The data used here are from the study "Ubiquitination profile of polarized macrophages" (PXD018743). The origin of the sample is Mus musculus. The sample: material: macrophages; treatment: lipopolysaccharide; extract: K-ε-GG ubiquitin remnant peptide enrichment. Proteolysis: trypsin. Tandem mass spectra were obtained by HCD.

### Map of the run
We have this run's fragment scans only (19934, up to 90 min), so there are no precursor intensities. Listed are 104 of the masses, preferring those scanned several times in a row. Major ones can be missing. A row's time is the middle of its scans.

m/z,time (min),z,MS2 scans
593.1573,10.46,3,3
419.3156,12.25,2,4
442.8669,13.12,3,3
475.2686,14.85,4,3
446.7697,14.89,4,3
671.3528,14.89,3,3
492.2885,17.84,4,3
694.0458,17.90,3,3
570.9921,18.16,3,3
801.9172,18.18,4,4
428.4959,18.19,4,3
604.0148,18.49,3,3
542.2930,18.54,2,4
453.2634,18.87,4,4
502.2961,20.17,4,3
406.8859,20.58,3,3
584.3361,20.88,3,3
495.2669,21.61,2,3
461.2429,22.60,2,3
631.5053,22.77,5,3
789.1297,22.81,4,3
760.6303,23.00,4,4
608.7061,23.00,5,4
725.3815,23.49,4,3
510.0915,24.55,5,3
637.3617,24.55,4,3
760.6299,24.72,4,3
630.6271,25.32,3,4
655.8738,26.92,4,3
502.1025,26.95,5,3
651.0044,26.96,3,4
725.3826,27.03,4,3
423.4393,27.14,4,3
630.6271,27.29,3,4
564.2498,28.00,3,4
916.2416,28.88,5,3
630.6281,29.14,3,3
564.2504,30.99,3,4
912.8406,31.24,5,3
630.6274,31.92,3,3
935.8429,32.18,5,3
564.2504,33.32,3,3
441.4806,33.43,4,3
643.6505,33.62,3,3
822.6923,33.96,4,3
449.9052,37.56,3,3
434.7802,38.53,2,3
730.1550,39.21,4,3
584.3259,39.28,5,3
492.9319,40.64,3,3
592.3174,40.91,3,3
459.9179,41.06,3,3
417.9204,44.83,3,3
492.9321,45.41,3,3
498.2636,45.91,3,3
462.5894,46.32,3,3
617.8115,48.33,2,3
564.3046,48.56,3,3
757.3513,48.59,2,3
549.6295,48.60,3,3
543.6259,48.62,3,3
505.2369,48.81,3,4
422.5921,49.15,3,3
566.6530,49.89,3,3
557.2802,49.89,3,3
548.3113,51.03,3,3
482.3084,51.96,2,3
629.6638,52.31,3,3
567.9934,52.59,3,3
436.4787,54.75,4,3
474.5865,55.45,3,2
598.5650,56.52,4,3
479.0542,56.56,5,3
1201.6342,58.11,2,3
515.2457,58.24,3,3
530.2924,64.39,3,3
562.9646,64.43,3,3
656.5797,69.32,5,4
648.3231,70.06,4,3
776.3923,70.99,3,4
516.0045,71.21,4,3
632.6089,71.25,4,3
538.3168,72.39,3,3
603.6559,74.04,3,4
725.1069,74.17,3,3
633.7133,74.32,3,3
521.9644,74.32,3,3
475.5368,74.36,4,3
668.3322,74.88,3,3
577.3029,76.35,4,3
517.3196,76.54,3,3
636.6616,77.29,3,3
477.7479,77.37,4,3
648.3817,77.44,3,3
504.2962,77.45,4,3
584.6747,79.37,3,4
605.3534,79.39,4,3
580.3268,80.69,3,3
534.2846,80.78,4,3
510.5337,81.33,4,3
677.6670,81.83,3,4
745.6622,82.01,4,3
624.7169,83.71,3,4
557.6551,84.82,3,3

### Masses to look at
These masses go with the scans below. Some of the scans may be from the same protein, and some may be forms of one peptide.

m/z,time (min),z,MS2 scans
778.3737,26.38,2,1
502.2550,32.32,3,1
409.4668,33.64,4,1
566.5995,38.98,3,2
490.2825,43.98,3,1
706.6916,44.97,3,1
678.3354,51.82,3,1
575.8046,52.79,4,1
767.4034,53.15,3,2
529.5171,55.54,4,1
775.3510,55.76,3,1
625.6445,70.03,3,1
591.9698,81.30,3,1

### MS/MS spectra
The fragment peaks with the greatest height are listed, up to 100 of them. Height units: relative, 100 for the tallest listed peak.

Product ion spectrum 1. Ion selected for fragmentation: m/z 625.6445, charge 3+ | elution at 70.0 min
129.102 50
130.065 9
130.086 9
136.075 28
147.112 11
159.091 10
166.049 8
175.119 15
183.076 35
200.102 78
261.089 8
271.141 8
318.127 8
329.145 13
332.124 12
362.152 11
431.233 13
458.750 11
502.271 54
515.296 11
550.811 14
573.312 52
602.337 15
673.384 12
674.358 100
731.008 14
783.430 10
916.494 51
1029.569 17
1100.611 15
Possible peptides: {"AQEWMEALK(+114.04)TAANAAR": 0.99}
Source protein: Pleckstrin homology domain-containing family M member 3 (Plekhm3, Q8BM47)
Peak annotations: 159.091: W immonium, 175.119: y1, 183.076: b2-17, 200.102: b2, 261.089: int. ME, 318.127: int. WM, 329.145: b3, 332.124: int. MEA, 431.233: y4, 458.750: y8^2, 502.271: y5, 515.296: y9^2, 550.811: y10^2, 573.312: y6, 674.358: y7, 916.494: y8, 1029.569: y9, 1100.611: y10

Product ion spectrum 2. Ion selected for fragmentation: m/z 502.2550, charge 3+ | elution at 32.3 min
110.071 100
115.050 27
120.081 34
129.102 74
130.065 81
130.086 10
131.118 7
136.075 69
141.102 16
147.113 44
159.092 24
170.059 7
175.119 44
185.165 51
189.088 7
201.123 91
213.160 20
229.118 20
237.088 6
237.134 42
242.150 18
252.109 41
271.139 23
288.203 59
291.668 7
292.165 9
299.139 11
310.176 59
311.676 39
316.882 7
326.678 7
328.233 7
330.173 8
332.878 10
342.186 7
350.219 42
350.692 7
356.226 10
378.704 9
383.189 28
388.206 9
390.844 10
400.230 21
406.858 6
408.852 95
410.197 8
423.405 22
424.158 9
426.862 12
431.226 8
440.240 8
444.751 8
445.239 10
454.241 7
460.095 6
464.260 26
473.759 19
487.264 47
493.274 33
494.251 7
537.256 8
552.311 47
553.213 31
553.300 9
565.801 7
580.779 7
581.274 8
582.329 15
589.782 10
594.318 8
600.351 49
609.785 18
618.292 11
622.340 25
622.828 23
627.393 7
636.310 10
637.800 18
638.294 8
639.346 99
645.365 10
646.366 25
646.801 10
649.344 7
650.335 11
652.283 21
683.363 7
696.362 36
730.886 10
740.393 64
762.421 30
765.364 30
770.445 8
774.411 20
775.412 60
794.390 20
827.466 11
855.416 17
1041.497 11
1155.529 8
Possible peptides: {"IVHNWDTSK(+114.04)YK": 0.99}
Source protein: Pleckstrin homology domain-containing family M member 3 (Plekhm3, Q8BM47)
Peak annotations: 110.071: H immonium, 129.102: y1-18, 130.086: y1-17, 136.075: Y immonium, 147.113: y1, 159.092: W immonium, 185.165: a2, 213.160: b2, 292.165: y2-18, 310.176: y2, 350.219: b3, 383.189: b6^2, 431.226: int. TSK(+114.04), 464.260: b4, 537.256: int. VHNW, 552.311: y3, 553.213: int. HNWD, 589.782: b9-17^2, 622.340: a5, 637.800: y9-18^2, 638.294: y9-17^2, 639.346: y4, 646.801: y9^2, 650.335: b5, 740.393: y5, 765.364: b6, 855.416: y6, 1041.497: y7, 1155.529: y8

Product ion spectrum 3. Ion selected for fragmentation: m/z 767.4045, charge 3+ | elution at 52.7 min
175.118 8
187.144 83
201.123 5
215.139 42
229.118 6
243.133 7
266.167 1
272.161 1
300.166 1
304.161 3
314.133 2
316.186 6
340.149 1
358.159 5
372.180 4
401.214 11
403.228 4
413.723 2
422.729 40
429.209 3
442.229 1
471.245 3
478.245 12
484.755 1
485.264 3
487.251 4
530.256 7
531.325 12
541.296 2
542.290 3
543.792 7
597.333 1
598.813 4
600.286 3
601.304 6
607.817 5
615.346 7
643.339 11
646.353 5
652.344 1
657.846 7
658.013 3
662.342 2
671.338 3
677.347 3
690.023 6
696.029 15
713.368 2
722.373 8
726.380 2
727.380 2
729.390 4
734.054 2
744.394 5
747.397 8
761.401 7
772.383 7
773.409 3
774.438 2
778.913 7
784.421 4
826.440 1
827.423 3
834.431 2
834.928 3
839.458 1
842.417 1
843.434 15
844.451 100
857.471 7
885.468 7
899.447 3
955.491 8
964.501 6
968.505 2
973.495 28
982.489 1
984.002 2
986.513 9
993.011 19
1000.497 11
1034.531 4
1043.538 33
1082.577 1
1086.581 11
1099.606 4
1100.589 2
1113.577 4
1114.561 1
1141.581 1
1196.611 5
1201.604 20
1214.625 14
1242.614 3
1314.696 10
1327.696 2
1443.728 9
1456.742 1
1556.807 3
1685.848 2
Possible peptides: {"TLTGK(+114.04)EIEIDIEPTDKVER": 0.99}
Source protein: Ubiquitin-like protein NEDD8 (Nedd8, P29595)
Peak annotations: 175.118: y1, 187.144: a2, 201.123: int. ID-28, 215.139: b2, 229.118: int. ID, 243.133: int. EI, 266.167: y4^2, 272.161: int. LTG, 300.166: int. GK(+114.04), 304.161: y2, 314.133: int. PTD, 316.186: b3, 340.149: int. EID-18, 358.159: int. EID, 401.214: int. TGK(+114.04), 403.228: y3, 413.723: y7-18^2, 422.729: y7^2, 429.209: int. GK(+114.04)E, 442.229: int. PTDK, 471.245: int. IEID, 478.245: y8-18^2, 484.755: b8-18^2, 485.264: int. EIEI, 487.251: y8^2, 530.256: int. TGK(+114.04)E, 531.325: y4, 541.296: b9-18^2, 542.290: int. GK(+114.04)EI, 543.792: y9^2, 597.333: b5-18, 598.813: b10-18^2, 601.304: y10^2, 607.817: b10^2, 615.346: b5, 646.353: y5, 657.846: y11^2, 662.342: y16^3, 696.029: y17^3, 713.368: y12-18^2, 722.373: y12^2, 726.380: b6-18, 729.390: y6-18, 744.394: b6, 747.397: y6, 761.401: precursor-18^3, 778.913: y13^2, 826.440: y7-18, 827.423: y7-17, 834.431: y14-18^2, 834.928: y14-17^2, 839.458: b7-18, 843.434: y14^2, 844.451: y7, 857.471: b7, 955.491: y8-18, 964.501: y15^2, 968.505: b8-18, 973.495: y8, 984.002: y16-18^2, 986.513: b8, 993.011: y16^2, 1034.531: y17-18^2, 1043.538: y17^2, 1082.577: b9-17, 1086.581: y9, 1099.606: b9, 1196.611: b10-18, 1201.604: y10, 1214.625: b10, 1314.696: y11, 1327.696: b11, 1443.728: y12, 1456.742: b12, 1556.807: y13, 1685.848: y14

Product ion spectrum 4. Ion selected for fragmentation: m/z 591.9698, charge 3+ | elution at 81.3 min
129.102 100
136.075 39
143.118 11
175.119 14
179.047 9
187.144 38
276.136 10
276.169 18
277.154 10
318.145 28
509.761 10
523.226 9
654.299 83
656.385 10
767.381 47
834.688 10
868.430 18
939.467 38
Possible peptides: {"FKPGYLEATLNW(+31.99)FR": 0.40, "none of these": 0.60}
Source protein: Inorganic pyrophosphatase 2, mitochondrial (Ppa2, Q91VM9), if the peptide is right
Peak annotations: 136.075: Y immonium, 175.119: y1, 276.169: b2, 277.154: int. YL, 318.145: int. PGY, 523.226: y3-17, 654.299: y4, 767.381: y5, 868.430: y6, 939.467: y7

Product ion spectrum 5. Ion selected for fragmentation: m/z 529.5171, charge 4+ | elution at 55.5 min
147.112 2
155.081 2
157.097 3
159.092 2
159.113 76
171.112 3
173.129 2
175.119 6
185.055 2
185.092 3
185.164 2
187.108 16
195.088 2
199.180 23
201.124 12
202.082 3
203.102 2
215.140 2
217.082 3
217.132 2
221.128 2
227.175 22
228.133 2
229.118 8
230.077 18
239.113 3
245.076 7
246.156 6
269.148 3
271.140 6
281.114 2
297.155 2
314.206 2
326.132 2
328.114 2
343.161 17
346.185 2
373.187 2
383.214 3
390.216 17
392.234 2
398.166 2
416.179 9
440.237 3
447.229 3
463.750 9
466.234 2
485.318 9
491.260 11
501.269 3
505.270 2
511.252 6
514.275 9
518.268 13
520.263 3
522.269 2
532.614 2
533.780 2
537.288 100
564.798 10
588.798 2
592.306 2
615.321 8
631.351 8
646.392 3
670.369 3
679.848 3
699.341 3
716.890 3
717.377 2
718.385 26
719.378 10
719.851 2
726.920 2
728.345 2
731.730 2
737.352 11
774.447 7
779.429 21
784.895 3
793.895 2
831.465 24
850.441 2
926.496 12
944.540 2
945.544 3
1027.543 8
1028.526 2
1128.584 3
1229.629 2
Possible peptides: {"SVNDLLDETTTFK(+114.04)PGHAR": 0.99}
Source protein: Pleckstrin homology domain-containing family M member 3 (Plekhm3, Q8BM47)
Peak annotations: 155.081: int. PG, 159.113: a2, 175.119: y1, 185.092: int. TT-18, 187.108: b2, 195.088: int. GH, 201.124: int. DL-28, 202.082: int. ND-28, 203.102: int. TT, 217.082: int. DE-28, 229.118: int. DL, 230.077: int. ND, 245.076: int. DE, 246.156: y2, 269.148: y5^2, 343.161: int. NDL, 383.214: y3, 390.216: y6^2, 398.166: b4-18, 416.179: b4, 440.237: y4, 463.750: y7^2, 491.260: int. TFK(+114.04), 505.270: y8-18^2, 511.252: b5-18, 514.275: y8^2, 520.263: y5-17, 537.288: y5, 564.798: y9^2, 592.306: int. TTFK(+114.04), 615.321: y10^2, 679.848: y11^2, 728.345: y12-18^2, 737.352: y12^2, 779.429: y6, 784.895: y13-18^2, 793.895: y13^2, 850.441: y14^2, 926.496: y7, 1027.543: y8, 1128.584: y9, 1229.629: y10
Further peaks fit a co-eluting peptide: ILISLATGNR, 2+, precursor 529.32. Ions: 227.175: b2, 346.185: y3, 447.229: y4, 518.268: y5, 631.351: y6, 718.385: y7, 831.465: y8

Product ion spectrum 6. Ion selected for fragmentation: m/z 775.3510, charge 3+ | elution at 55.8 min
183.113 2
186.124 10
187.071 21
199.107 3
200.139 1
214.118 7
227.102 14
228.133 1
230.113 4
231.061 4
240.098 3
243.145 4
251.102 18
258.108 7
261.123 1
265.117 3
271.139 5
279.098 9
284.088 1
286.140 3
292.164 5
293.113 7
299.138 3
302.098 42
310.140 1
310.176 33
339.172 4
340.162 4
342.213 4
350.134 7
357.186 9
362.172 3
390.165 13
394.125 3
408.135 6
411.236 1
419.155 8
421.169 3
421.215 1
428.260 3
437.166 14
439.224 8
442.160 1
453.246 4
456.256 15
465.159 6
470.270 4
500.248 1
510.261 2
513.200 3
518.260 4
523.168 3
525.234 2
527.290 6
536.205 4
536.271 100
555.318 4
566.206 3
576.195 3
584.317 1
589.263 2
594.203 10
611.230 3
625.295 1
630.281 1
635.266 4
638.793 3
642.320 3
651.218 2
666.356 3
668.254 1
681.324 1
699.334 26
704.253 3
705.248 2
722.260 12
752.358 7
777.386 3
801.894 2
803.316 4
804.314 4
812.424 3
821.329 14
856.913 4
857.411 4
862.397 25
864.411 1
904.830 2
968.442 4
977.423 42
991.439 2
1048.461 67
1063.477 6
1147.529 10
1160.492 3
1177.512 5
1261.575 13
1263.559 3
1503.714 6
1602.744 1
Possible peptides: {"ADDYEQVK(+114.04)NVADYYPEYK": 0.99}
Source protein: V-type proton ATPase subunit d 1 (Atp6v0d1, P51863)
Peak annotations: 186.124: int. NV-28, 187.071: b2, 199.107: int. PE-28, 200.139: int. QV-28, 214.118: int. NV, 227.102: int. PE, 228.133: int. QV, 230.113: int. EQ-28, 231.061: int. DD, 240.098: int. EQ-18, 251.102: int. DY-28, 258.108: int. EQ, 261.123: int. YP, 265.117: int. YE-28, 279.098: int. DY, 284.088: b3-18, 286.140: int. VAD, 292.164: y2-18, 293.113: int. YE, 302.098: b3, 310.176: y2, 342.213: int. VK(+114.04), 350.134: int. ADY, 357.186: int. K(+114.04)N, 390.165: int. YPE, 394.125: int. DDY, 421.169: int. YEQ, 437.166: a4, 442.160: int. DYY, 456.256: int. VK(+114.04)N, 465.159: b4, 470.270: int. QVK(+114.04), 513.200: int. ADYY, 518.260: y4-18, 523.168: int. DDYE, 527.290: int. K(+114.04)NVA, 536.271: y4, 566.206: a5, 576.195: b5-18, 584.317: int. QVK(+114.04)N, 589.263: b9^2, 594.203: b5, 630.281: b10-17^2, 638.793: b10^2, 681.324: y5-18, 699.334: y5, 704.253: b6-18, 722.260: b6, 752.358: y11^2, 801.894: y12^2, 803.316: b7-18, 821.329: b7, 856.913: y13-18^2, 857.411: y13-17^2, 862.397: y6, 977.423: y7, 1048.461: y8, 1063.477: b8, 1147.529: y9, 1160.492: b9-17, 1177.512: b9, 1261.575: y10, 1503.714: y11

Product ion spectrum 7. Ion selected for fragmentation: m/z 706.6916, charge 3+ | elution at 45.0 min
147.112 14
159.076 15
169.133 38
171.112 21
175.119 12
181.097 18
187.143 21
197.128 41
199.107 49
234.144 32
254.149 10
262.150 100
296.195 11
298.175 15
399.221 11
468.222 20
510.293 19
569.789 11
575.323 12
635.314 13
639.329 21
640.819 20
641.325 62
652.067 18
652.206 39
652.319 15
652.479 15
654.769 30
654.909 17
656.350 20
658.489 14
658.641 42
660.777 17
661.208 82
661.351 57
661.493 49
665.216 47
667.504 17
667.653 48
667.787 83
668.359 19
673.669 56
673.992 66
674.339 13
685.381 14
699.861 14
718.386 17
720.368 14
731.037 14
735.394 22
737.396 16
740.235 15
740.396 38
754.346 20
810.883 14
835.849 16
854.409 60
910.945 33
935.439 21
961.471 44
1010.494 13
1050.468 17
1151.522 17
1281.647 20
Possible peptides: {"VPTISINK(+114.04)TDGC(+57.02)HAYLSK": 0.99}
Source protein: Adenylyl cyclase-associated protein 1 (Cap1, P40124)
Peak annotations: 147.112: y1, 169.133: a2, 197.128: b2, 234.144: y2, 298.175: b3, 399.221: int. PTIS, 468.222: y8^2, 510.293: y4, 673.669: y17^3, 718.386: y6, 754.346: y12^2, 810.883: y13^2, 854.409: y14^2, 910.945: y15^2, 935.439: y8, 961.471: y16^2, 1050.468: y9, 1151.522: y10

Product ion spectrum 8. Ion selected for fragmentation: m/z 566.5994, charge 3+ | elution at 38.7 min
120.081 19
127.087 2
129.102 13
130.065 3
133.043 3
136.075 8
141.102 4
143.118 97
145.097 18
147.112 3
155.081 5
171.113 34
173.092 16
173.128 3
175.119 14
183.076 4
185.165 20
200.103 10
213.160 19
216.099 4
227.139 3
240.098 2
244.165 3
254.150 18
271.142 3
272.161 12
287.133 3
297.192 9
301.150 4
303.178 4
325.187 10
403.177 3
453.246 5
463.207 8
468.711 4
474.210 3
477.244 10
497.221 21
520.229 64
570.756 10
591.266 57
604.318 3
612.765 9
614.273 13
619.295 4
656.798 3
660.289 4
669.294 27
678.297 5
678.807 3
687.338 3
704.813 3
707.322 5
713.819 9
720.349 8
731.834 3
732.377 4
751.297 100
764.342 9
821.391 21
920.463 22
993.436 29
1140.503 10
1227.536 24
Possible peptides: {"GLTAQSFK(+114.04)C(+57.02)AGC(+57.02)QR": 0.99}
Source protein: Pleckstrin homology domain-containing family M member 3 (Plekhm3, Q8BM47)
Peak annotations: 120.081: F immonium, 133.043: C(cam) immonium, 143.118: a2, 145.097: int. TA-28, 155.081: int. TA-18, 171.113: b2, 173.092: int. TA, 175.119: y1, 200.103: int. AQ, 216.099: int. QS, 244.165: a3, 254.150: b3-18, 272.161: b3, 287.133: int. AQS, 301.150: int. TAQ, 303.178: y2, 325.187: b4-18, 403.177: int. K(+114.04)C(+57.02), 453.246: b5-18, 463.207: y3, 474.210: int. K(+114.04)C(+57.02)A, 477.244: int. SFK(+114.04), 497.221: y7^2, 520.229: y4, 570.756: y8^2, 591.266: y5, 614.273: y9^2, 669.294: y10-18^2, 678.297: y10^2, 704.813: y11-18^2, 713.819: y11^2, 751.297: y6, 764.342: y12^2, 993.436: y7, 1140.503: y8, 1227.536: y9

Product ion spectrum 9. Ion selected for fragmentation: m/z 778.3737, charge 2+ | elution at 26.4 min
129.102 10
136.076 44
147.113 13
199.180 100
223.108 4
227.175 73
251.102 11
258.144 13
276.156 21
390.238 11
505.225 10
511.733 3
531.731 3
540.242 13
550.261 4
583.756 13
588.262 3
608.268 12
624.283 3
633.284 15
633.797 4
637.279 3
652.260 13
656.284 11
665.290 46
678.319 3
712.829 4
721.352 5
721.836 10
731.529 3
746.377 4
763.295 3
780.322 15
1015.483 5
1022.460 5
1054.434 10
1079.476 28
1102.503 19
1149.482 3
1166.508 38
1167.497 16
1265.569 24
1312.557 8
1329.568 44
Possible peptides: {"LIYSGK(+114.04)QM(+15.99)NDEK": 0.99}
Source protein: Ubiquitin-like protein NEDD8 (Nedd8, P29595)
Peak annotations: 129.102: y1-18, 136.076: Y immonium, 147.113: y1, 199.180: a2, 223.108: int. YS-28, 227.175: b2, 251.102: int. YS, 258.144: y2-18, 276.156: y2, 390.238: b3, 505.225: y4, 511.733: y7^2, 531.731: y8-17^2, 540.242: y8^2, 550.261: int. YSGK(+114.04), 583.756: y9^2, 588.262: y5-64, 652.260: y5, 656.284: y10-18^2, 665.290: y10^2, 712.829: y11-18^2, 721.836: y11^2, 746.377: precursor-64^2, 763.295: y6-17, 780.322: y6, 1015.483: y8-64, 1022.460: y7, 1079.476: y8, 1149.482: y9-17, 1166.508: y9, 1265.569: y10-64, 1312.557: y10-17, 1329.568: y10

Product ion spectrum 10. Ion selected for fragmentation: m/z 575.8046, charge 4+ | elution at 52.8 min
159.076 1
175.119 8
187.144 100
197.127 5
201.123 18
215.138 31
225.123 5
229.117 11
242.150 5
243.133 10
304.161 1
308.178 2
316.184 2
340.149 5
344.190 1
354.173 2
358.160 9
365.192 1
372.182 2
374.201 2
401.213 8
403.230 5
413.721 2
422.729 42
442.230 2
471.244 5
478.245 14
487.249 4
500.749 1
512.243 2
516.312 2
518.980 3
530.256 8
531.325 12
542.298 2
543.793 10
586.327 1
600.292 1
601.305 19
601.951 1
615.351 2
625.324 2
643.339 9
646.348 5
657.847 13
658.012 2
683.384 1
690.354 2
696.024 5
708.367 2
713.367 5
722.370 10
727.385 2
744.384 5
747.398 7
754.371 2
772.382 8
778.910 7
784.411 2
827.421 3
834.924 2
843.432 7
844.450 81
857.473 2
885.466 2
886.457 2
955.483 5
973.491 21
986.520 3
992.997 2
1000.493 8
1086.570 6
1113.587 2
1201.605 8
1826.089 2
Same neutral mass as scan 3, in a different charge state and at about the same time. Recurring here: scan 3's y9^2, y10, y10^2, y11^2, y12^2, y13^2, y14^2 and y17^3.
Possible peptides: {"TLTGK(+114.04)EIEIDIEPTDKVER": 0.99}
Source protein: Ubiquitin-like protein NEDD8 (Nedd8, P29595)
Peak annotations: 159.076: int. TG, 175.119: y1, 187.144: a2, 197.127: b2-18, 201.123: int. ID-28, 215.138: b2, 225.123: int. EI-18, 229.117: int. ID, 243.133: int. EI, 304.161: y2, 308.178: b5^2, 316.184: b3, 340.149: int. EID-18, 358.160: int. EID, 374.201: y6^2, 401.213: int. TGK(+114.04), 403.230: y3, 413.721: y7-18^2, 422.729: y7^2, 442.230: int. PTDK, 471.244: int. IEID, 478.245: y8-18^2, 487.249: y8^2, 530.256: int. TGK(+114.04)E, 531.325: y4, 543.793: y9^2, 601.305: y10^2, 615.351: b5, 643.339: y15^3, 646.348: y5, 657.847: y11^2, 696.024: y17^3, 713.367: y12-18^2, 722.370: y12^2, 744.384: b6, 747.398: y6, 778.910: y13^2, 827.421: y7-17, 834.924: y14-17^2, 843.432: y14^2, 844.450: y7, 857.473: b7, 955.483: y8-18, 973.491: y8, 986.520: b8, 1086.570: y9, 1201.605: y10

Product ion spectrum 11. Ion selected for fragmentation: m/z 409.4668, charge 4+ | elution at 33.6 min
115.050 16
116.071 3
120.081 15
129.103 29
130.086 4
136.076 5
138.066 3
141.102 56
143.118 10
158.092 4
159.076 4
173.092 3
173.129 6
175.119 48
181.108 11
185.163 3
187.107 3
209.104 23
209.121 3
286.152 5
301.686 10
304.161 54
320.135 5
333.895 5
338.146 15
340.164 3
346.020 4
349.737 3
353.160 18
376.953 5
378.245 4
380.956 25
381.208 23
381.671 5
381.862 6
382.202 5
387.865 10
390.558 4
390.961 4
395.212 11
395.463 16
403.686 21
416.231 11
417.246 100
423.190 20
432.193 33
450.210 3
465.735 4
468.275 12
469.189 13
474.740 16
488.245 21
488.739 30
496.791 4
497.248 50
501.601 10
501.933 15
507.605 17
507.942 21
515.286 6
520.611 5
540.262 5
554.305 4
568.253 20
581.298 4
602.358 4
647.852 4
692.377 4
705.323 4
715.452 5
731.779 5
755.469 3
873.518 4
Possible peptides: {"HAEMVHTGLK(+114.04)LER": 0.99}
Source protein: Adenylyl cyclase-associated protein 1 (Cap1, P40124)
Peak annotations: 158.092: y1-17, 159.076: int. TG, 175.119: y1, 181.108: a2, 209.104: b2, 286.152: y2-18, 304.161: y2, 320.135: b3-18, 338.146: b3, 353.160: b6^2, 403.686: b7^2, 417.246: y3, 423.190: b8-18^2, 432.193: b8^2, 469.189: b4, 488.739: b9^2, 540.262: a5, 568.253: b5, 705.323: b6

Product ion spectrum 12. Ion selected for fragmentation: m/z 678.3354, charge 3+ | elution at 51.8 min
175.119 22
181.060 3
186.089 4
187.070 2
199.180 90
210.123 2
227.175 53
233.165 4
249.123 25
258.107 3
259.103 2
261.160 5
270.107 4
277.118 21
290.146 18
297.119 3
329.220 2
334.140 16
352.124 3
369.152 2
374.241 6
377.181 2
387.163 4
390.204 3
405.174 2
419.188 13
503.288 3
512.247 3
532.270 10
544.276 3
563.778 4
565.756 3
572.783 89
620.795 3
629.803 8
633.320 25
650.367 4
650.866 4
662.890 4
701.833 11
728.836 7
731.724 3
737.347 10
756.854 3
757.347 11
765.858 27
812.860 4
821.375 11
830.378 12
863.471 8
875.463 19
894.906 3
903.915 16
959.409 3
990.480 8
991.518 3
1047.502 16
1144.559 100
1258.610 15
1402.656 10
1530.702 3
Possible peptides: {"LLFEGAGSNPGDK(+114.04)TLEDR": 0.99}
Source protein: V-type proton ATPase subunit d 1 (Atp6v0d1, P51863)
Peak annotations: 175.119: y1, 186.089: int. GAG, 187.070: int. EG, 199.180: a2, 227.175: b2, 233.165: int. LF-28, 249.123: int. FE-28, 258.107: int. EGA, 259.103: int. GSN, 261.160: int. LF, 270.107: int. PGD, 277.118: int. FE, 290.146: y2, 334.140: int. FEG, 374.241: b3, 390.204: int. LFE, 405.174: int. FEGA, 419.188: y3, 503.288: b4, 512.247: int. PGDK(+114.04), 532.270: y4, 563.778: y9-18^2, 572.783: y9^2, 620.795: y10-18^2, 629.803: y10^2, 633.320: y5, 701.833: y12^2, 728.836: y13-17^2, 737.347: y13^2, 756.854: y14-18^2, 757.347: y14-17^2, 765.858: y14^2, 821.375: y15-18^2, 830.378: y15^2, 875.463: y6, 894.906: y16-18^2, 903.915: y16^2, 990.480: y7, 1047.502: y8, 1144.559: y9, 1258.610: y10, 1402.656: y12, 1530.702: y14

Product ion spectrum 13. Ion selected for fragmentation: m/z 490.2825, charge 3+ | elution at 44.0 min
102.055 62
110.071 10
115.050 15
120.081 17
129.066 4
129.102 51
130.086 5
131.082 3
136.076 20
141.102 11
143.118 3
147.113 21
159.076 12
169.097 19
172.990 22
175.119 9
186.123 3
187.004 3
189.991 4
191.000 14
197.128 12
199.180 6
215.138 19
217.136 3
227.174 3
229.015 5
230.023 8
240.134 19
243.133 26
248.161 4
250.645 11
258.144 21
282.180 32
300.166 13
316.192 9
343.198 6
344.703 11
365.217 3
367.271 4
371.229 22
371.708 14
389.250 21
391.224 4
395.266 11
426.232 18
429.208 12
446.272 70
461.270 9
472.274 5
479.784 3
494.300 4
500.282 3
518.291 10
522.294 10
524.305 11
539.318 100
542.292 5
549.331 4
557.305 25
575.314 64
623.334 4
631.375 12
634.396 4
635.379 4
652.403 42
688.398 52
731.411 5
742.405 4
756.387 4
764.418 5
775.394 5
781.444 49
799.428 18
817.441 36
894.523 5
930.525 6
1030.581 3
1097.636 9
Possible peptides: {"KEPALLELEGK(+114.04)K": 0.99}
Source protein: Adenylyl cyclase-associated protein 1 (Cap1, P40124)
Peak annotations: 102.055: E immonium, 129.102: y1-18, 130.086: y1-17, 147.113: y1, 169.097: b3-18^2, 199.180: int. LL-28, 215.138: int. LE-28, 227.174: int. LL, 240.134: b2-18, 243.133: int. LE, 258.144: b2, 282.180: int. PAL, 300.166: int. GK(+114.04), 344.703: y5^2, 389.250: y2, 391.224: b7^2, 395.266: int. PALL, 426.232: b4, 429.208: int. EGK(+114.04), 446.272: y3, 522.294: b5-17, 524.305: int. PALLE, 539.318: b5, 542.292: int. LEGK(+114.04), 557.305: y4-18, 575.314: y4, 634.396: b6-18, 635.379: b6-17, 652.403: b6, 688.398: y5, 764.418: b7-17, 781.444: b7, 799.428: y6-18, 817.441: y6, 894.523: b8, 930.525: y7

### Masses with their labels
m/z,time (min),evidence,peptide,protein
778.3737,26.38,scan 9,LIYSGK(+114.04)QM(+15.99)NDEK,Nedd8
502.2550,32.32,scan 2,IVHNWDTSK(+114.04)YK,Plekhm3
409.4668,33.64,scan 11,HAEMVHTGLK(+114.04)LER,Cap1
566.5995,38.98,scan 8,GLTAQSFK(+114.04)C(+57.02)AGC(+57.02)QR,Plekhm3
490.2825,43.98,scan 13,KEPALLELEGK(+114.04)K,Cap1
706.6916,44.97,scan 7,VPTISINK(+114.04)TDGC(+57.02)HAYLSK,Cap1
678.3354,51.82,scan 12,LLFEGAGSNPGDK(+114.04)TLEDR,Atp6v0d1
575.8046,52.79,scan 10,TLTGK(+114.04)EIEIDIEPTDKVER,Nedd8
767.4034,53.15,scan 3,TLTGK(+114.04)EIEIDIEPTDKVER,Nedd8
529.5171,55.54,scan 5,SVNDLLDETTTFK(+114.04)PGHAR,Plekhm3
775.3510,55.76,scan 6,ADDYEQVK(+114.04)NVADYYPEYK,Atp6v0d1
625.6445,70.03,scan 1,AQEWMEALK(+114.04)TAANAAR,Plekhm3
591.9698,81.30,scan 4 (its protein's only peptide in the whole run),FKPGYLEATLNW(+31.99)FR (only a guess),"Ppa2, if the peptide is right (rests on one peptide)"

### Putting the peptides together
- Scans 1, 2, 5 and 8: 4 peptides of Pleckstrin homology domain-containing family M member 3 (Plekhm3, Q8BM47). These scans cover residues 132-149, 444-459, 506-519 and 554-564 of its 761 residues.
- Scans 3, 9 and 10: 2 peptides of Ubiquitin-like protein NEDD8 (Nedd8, P29595). These scans cover residues 7-25 and 43-54 of its 81 residues.
- Scans 6 and 12: 2 peptides of V-type proton ATPase subunit d 1 (Atp6v0d1, P51863). These scans cover residues 258-293 of its 351 residues.
- Scans 7, 11 and 13: 3 peptides of Adenylyl cyclase-associated protein 1 (Cap1, P40124). These scans cover residues 71-83, 316-327 and 404-421 of its 474 residues.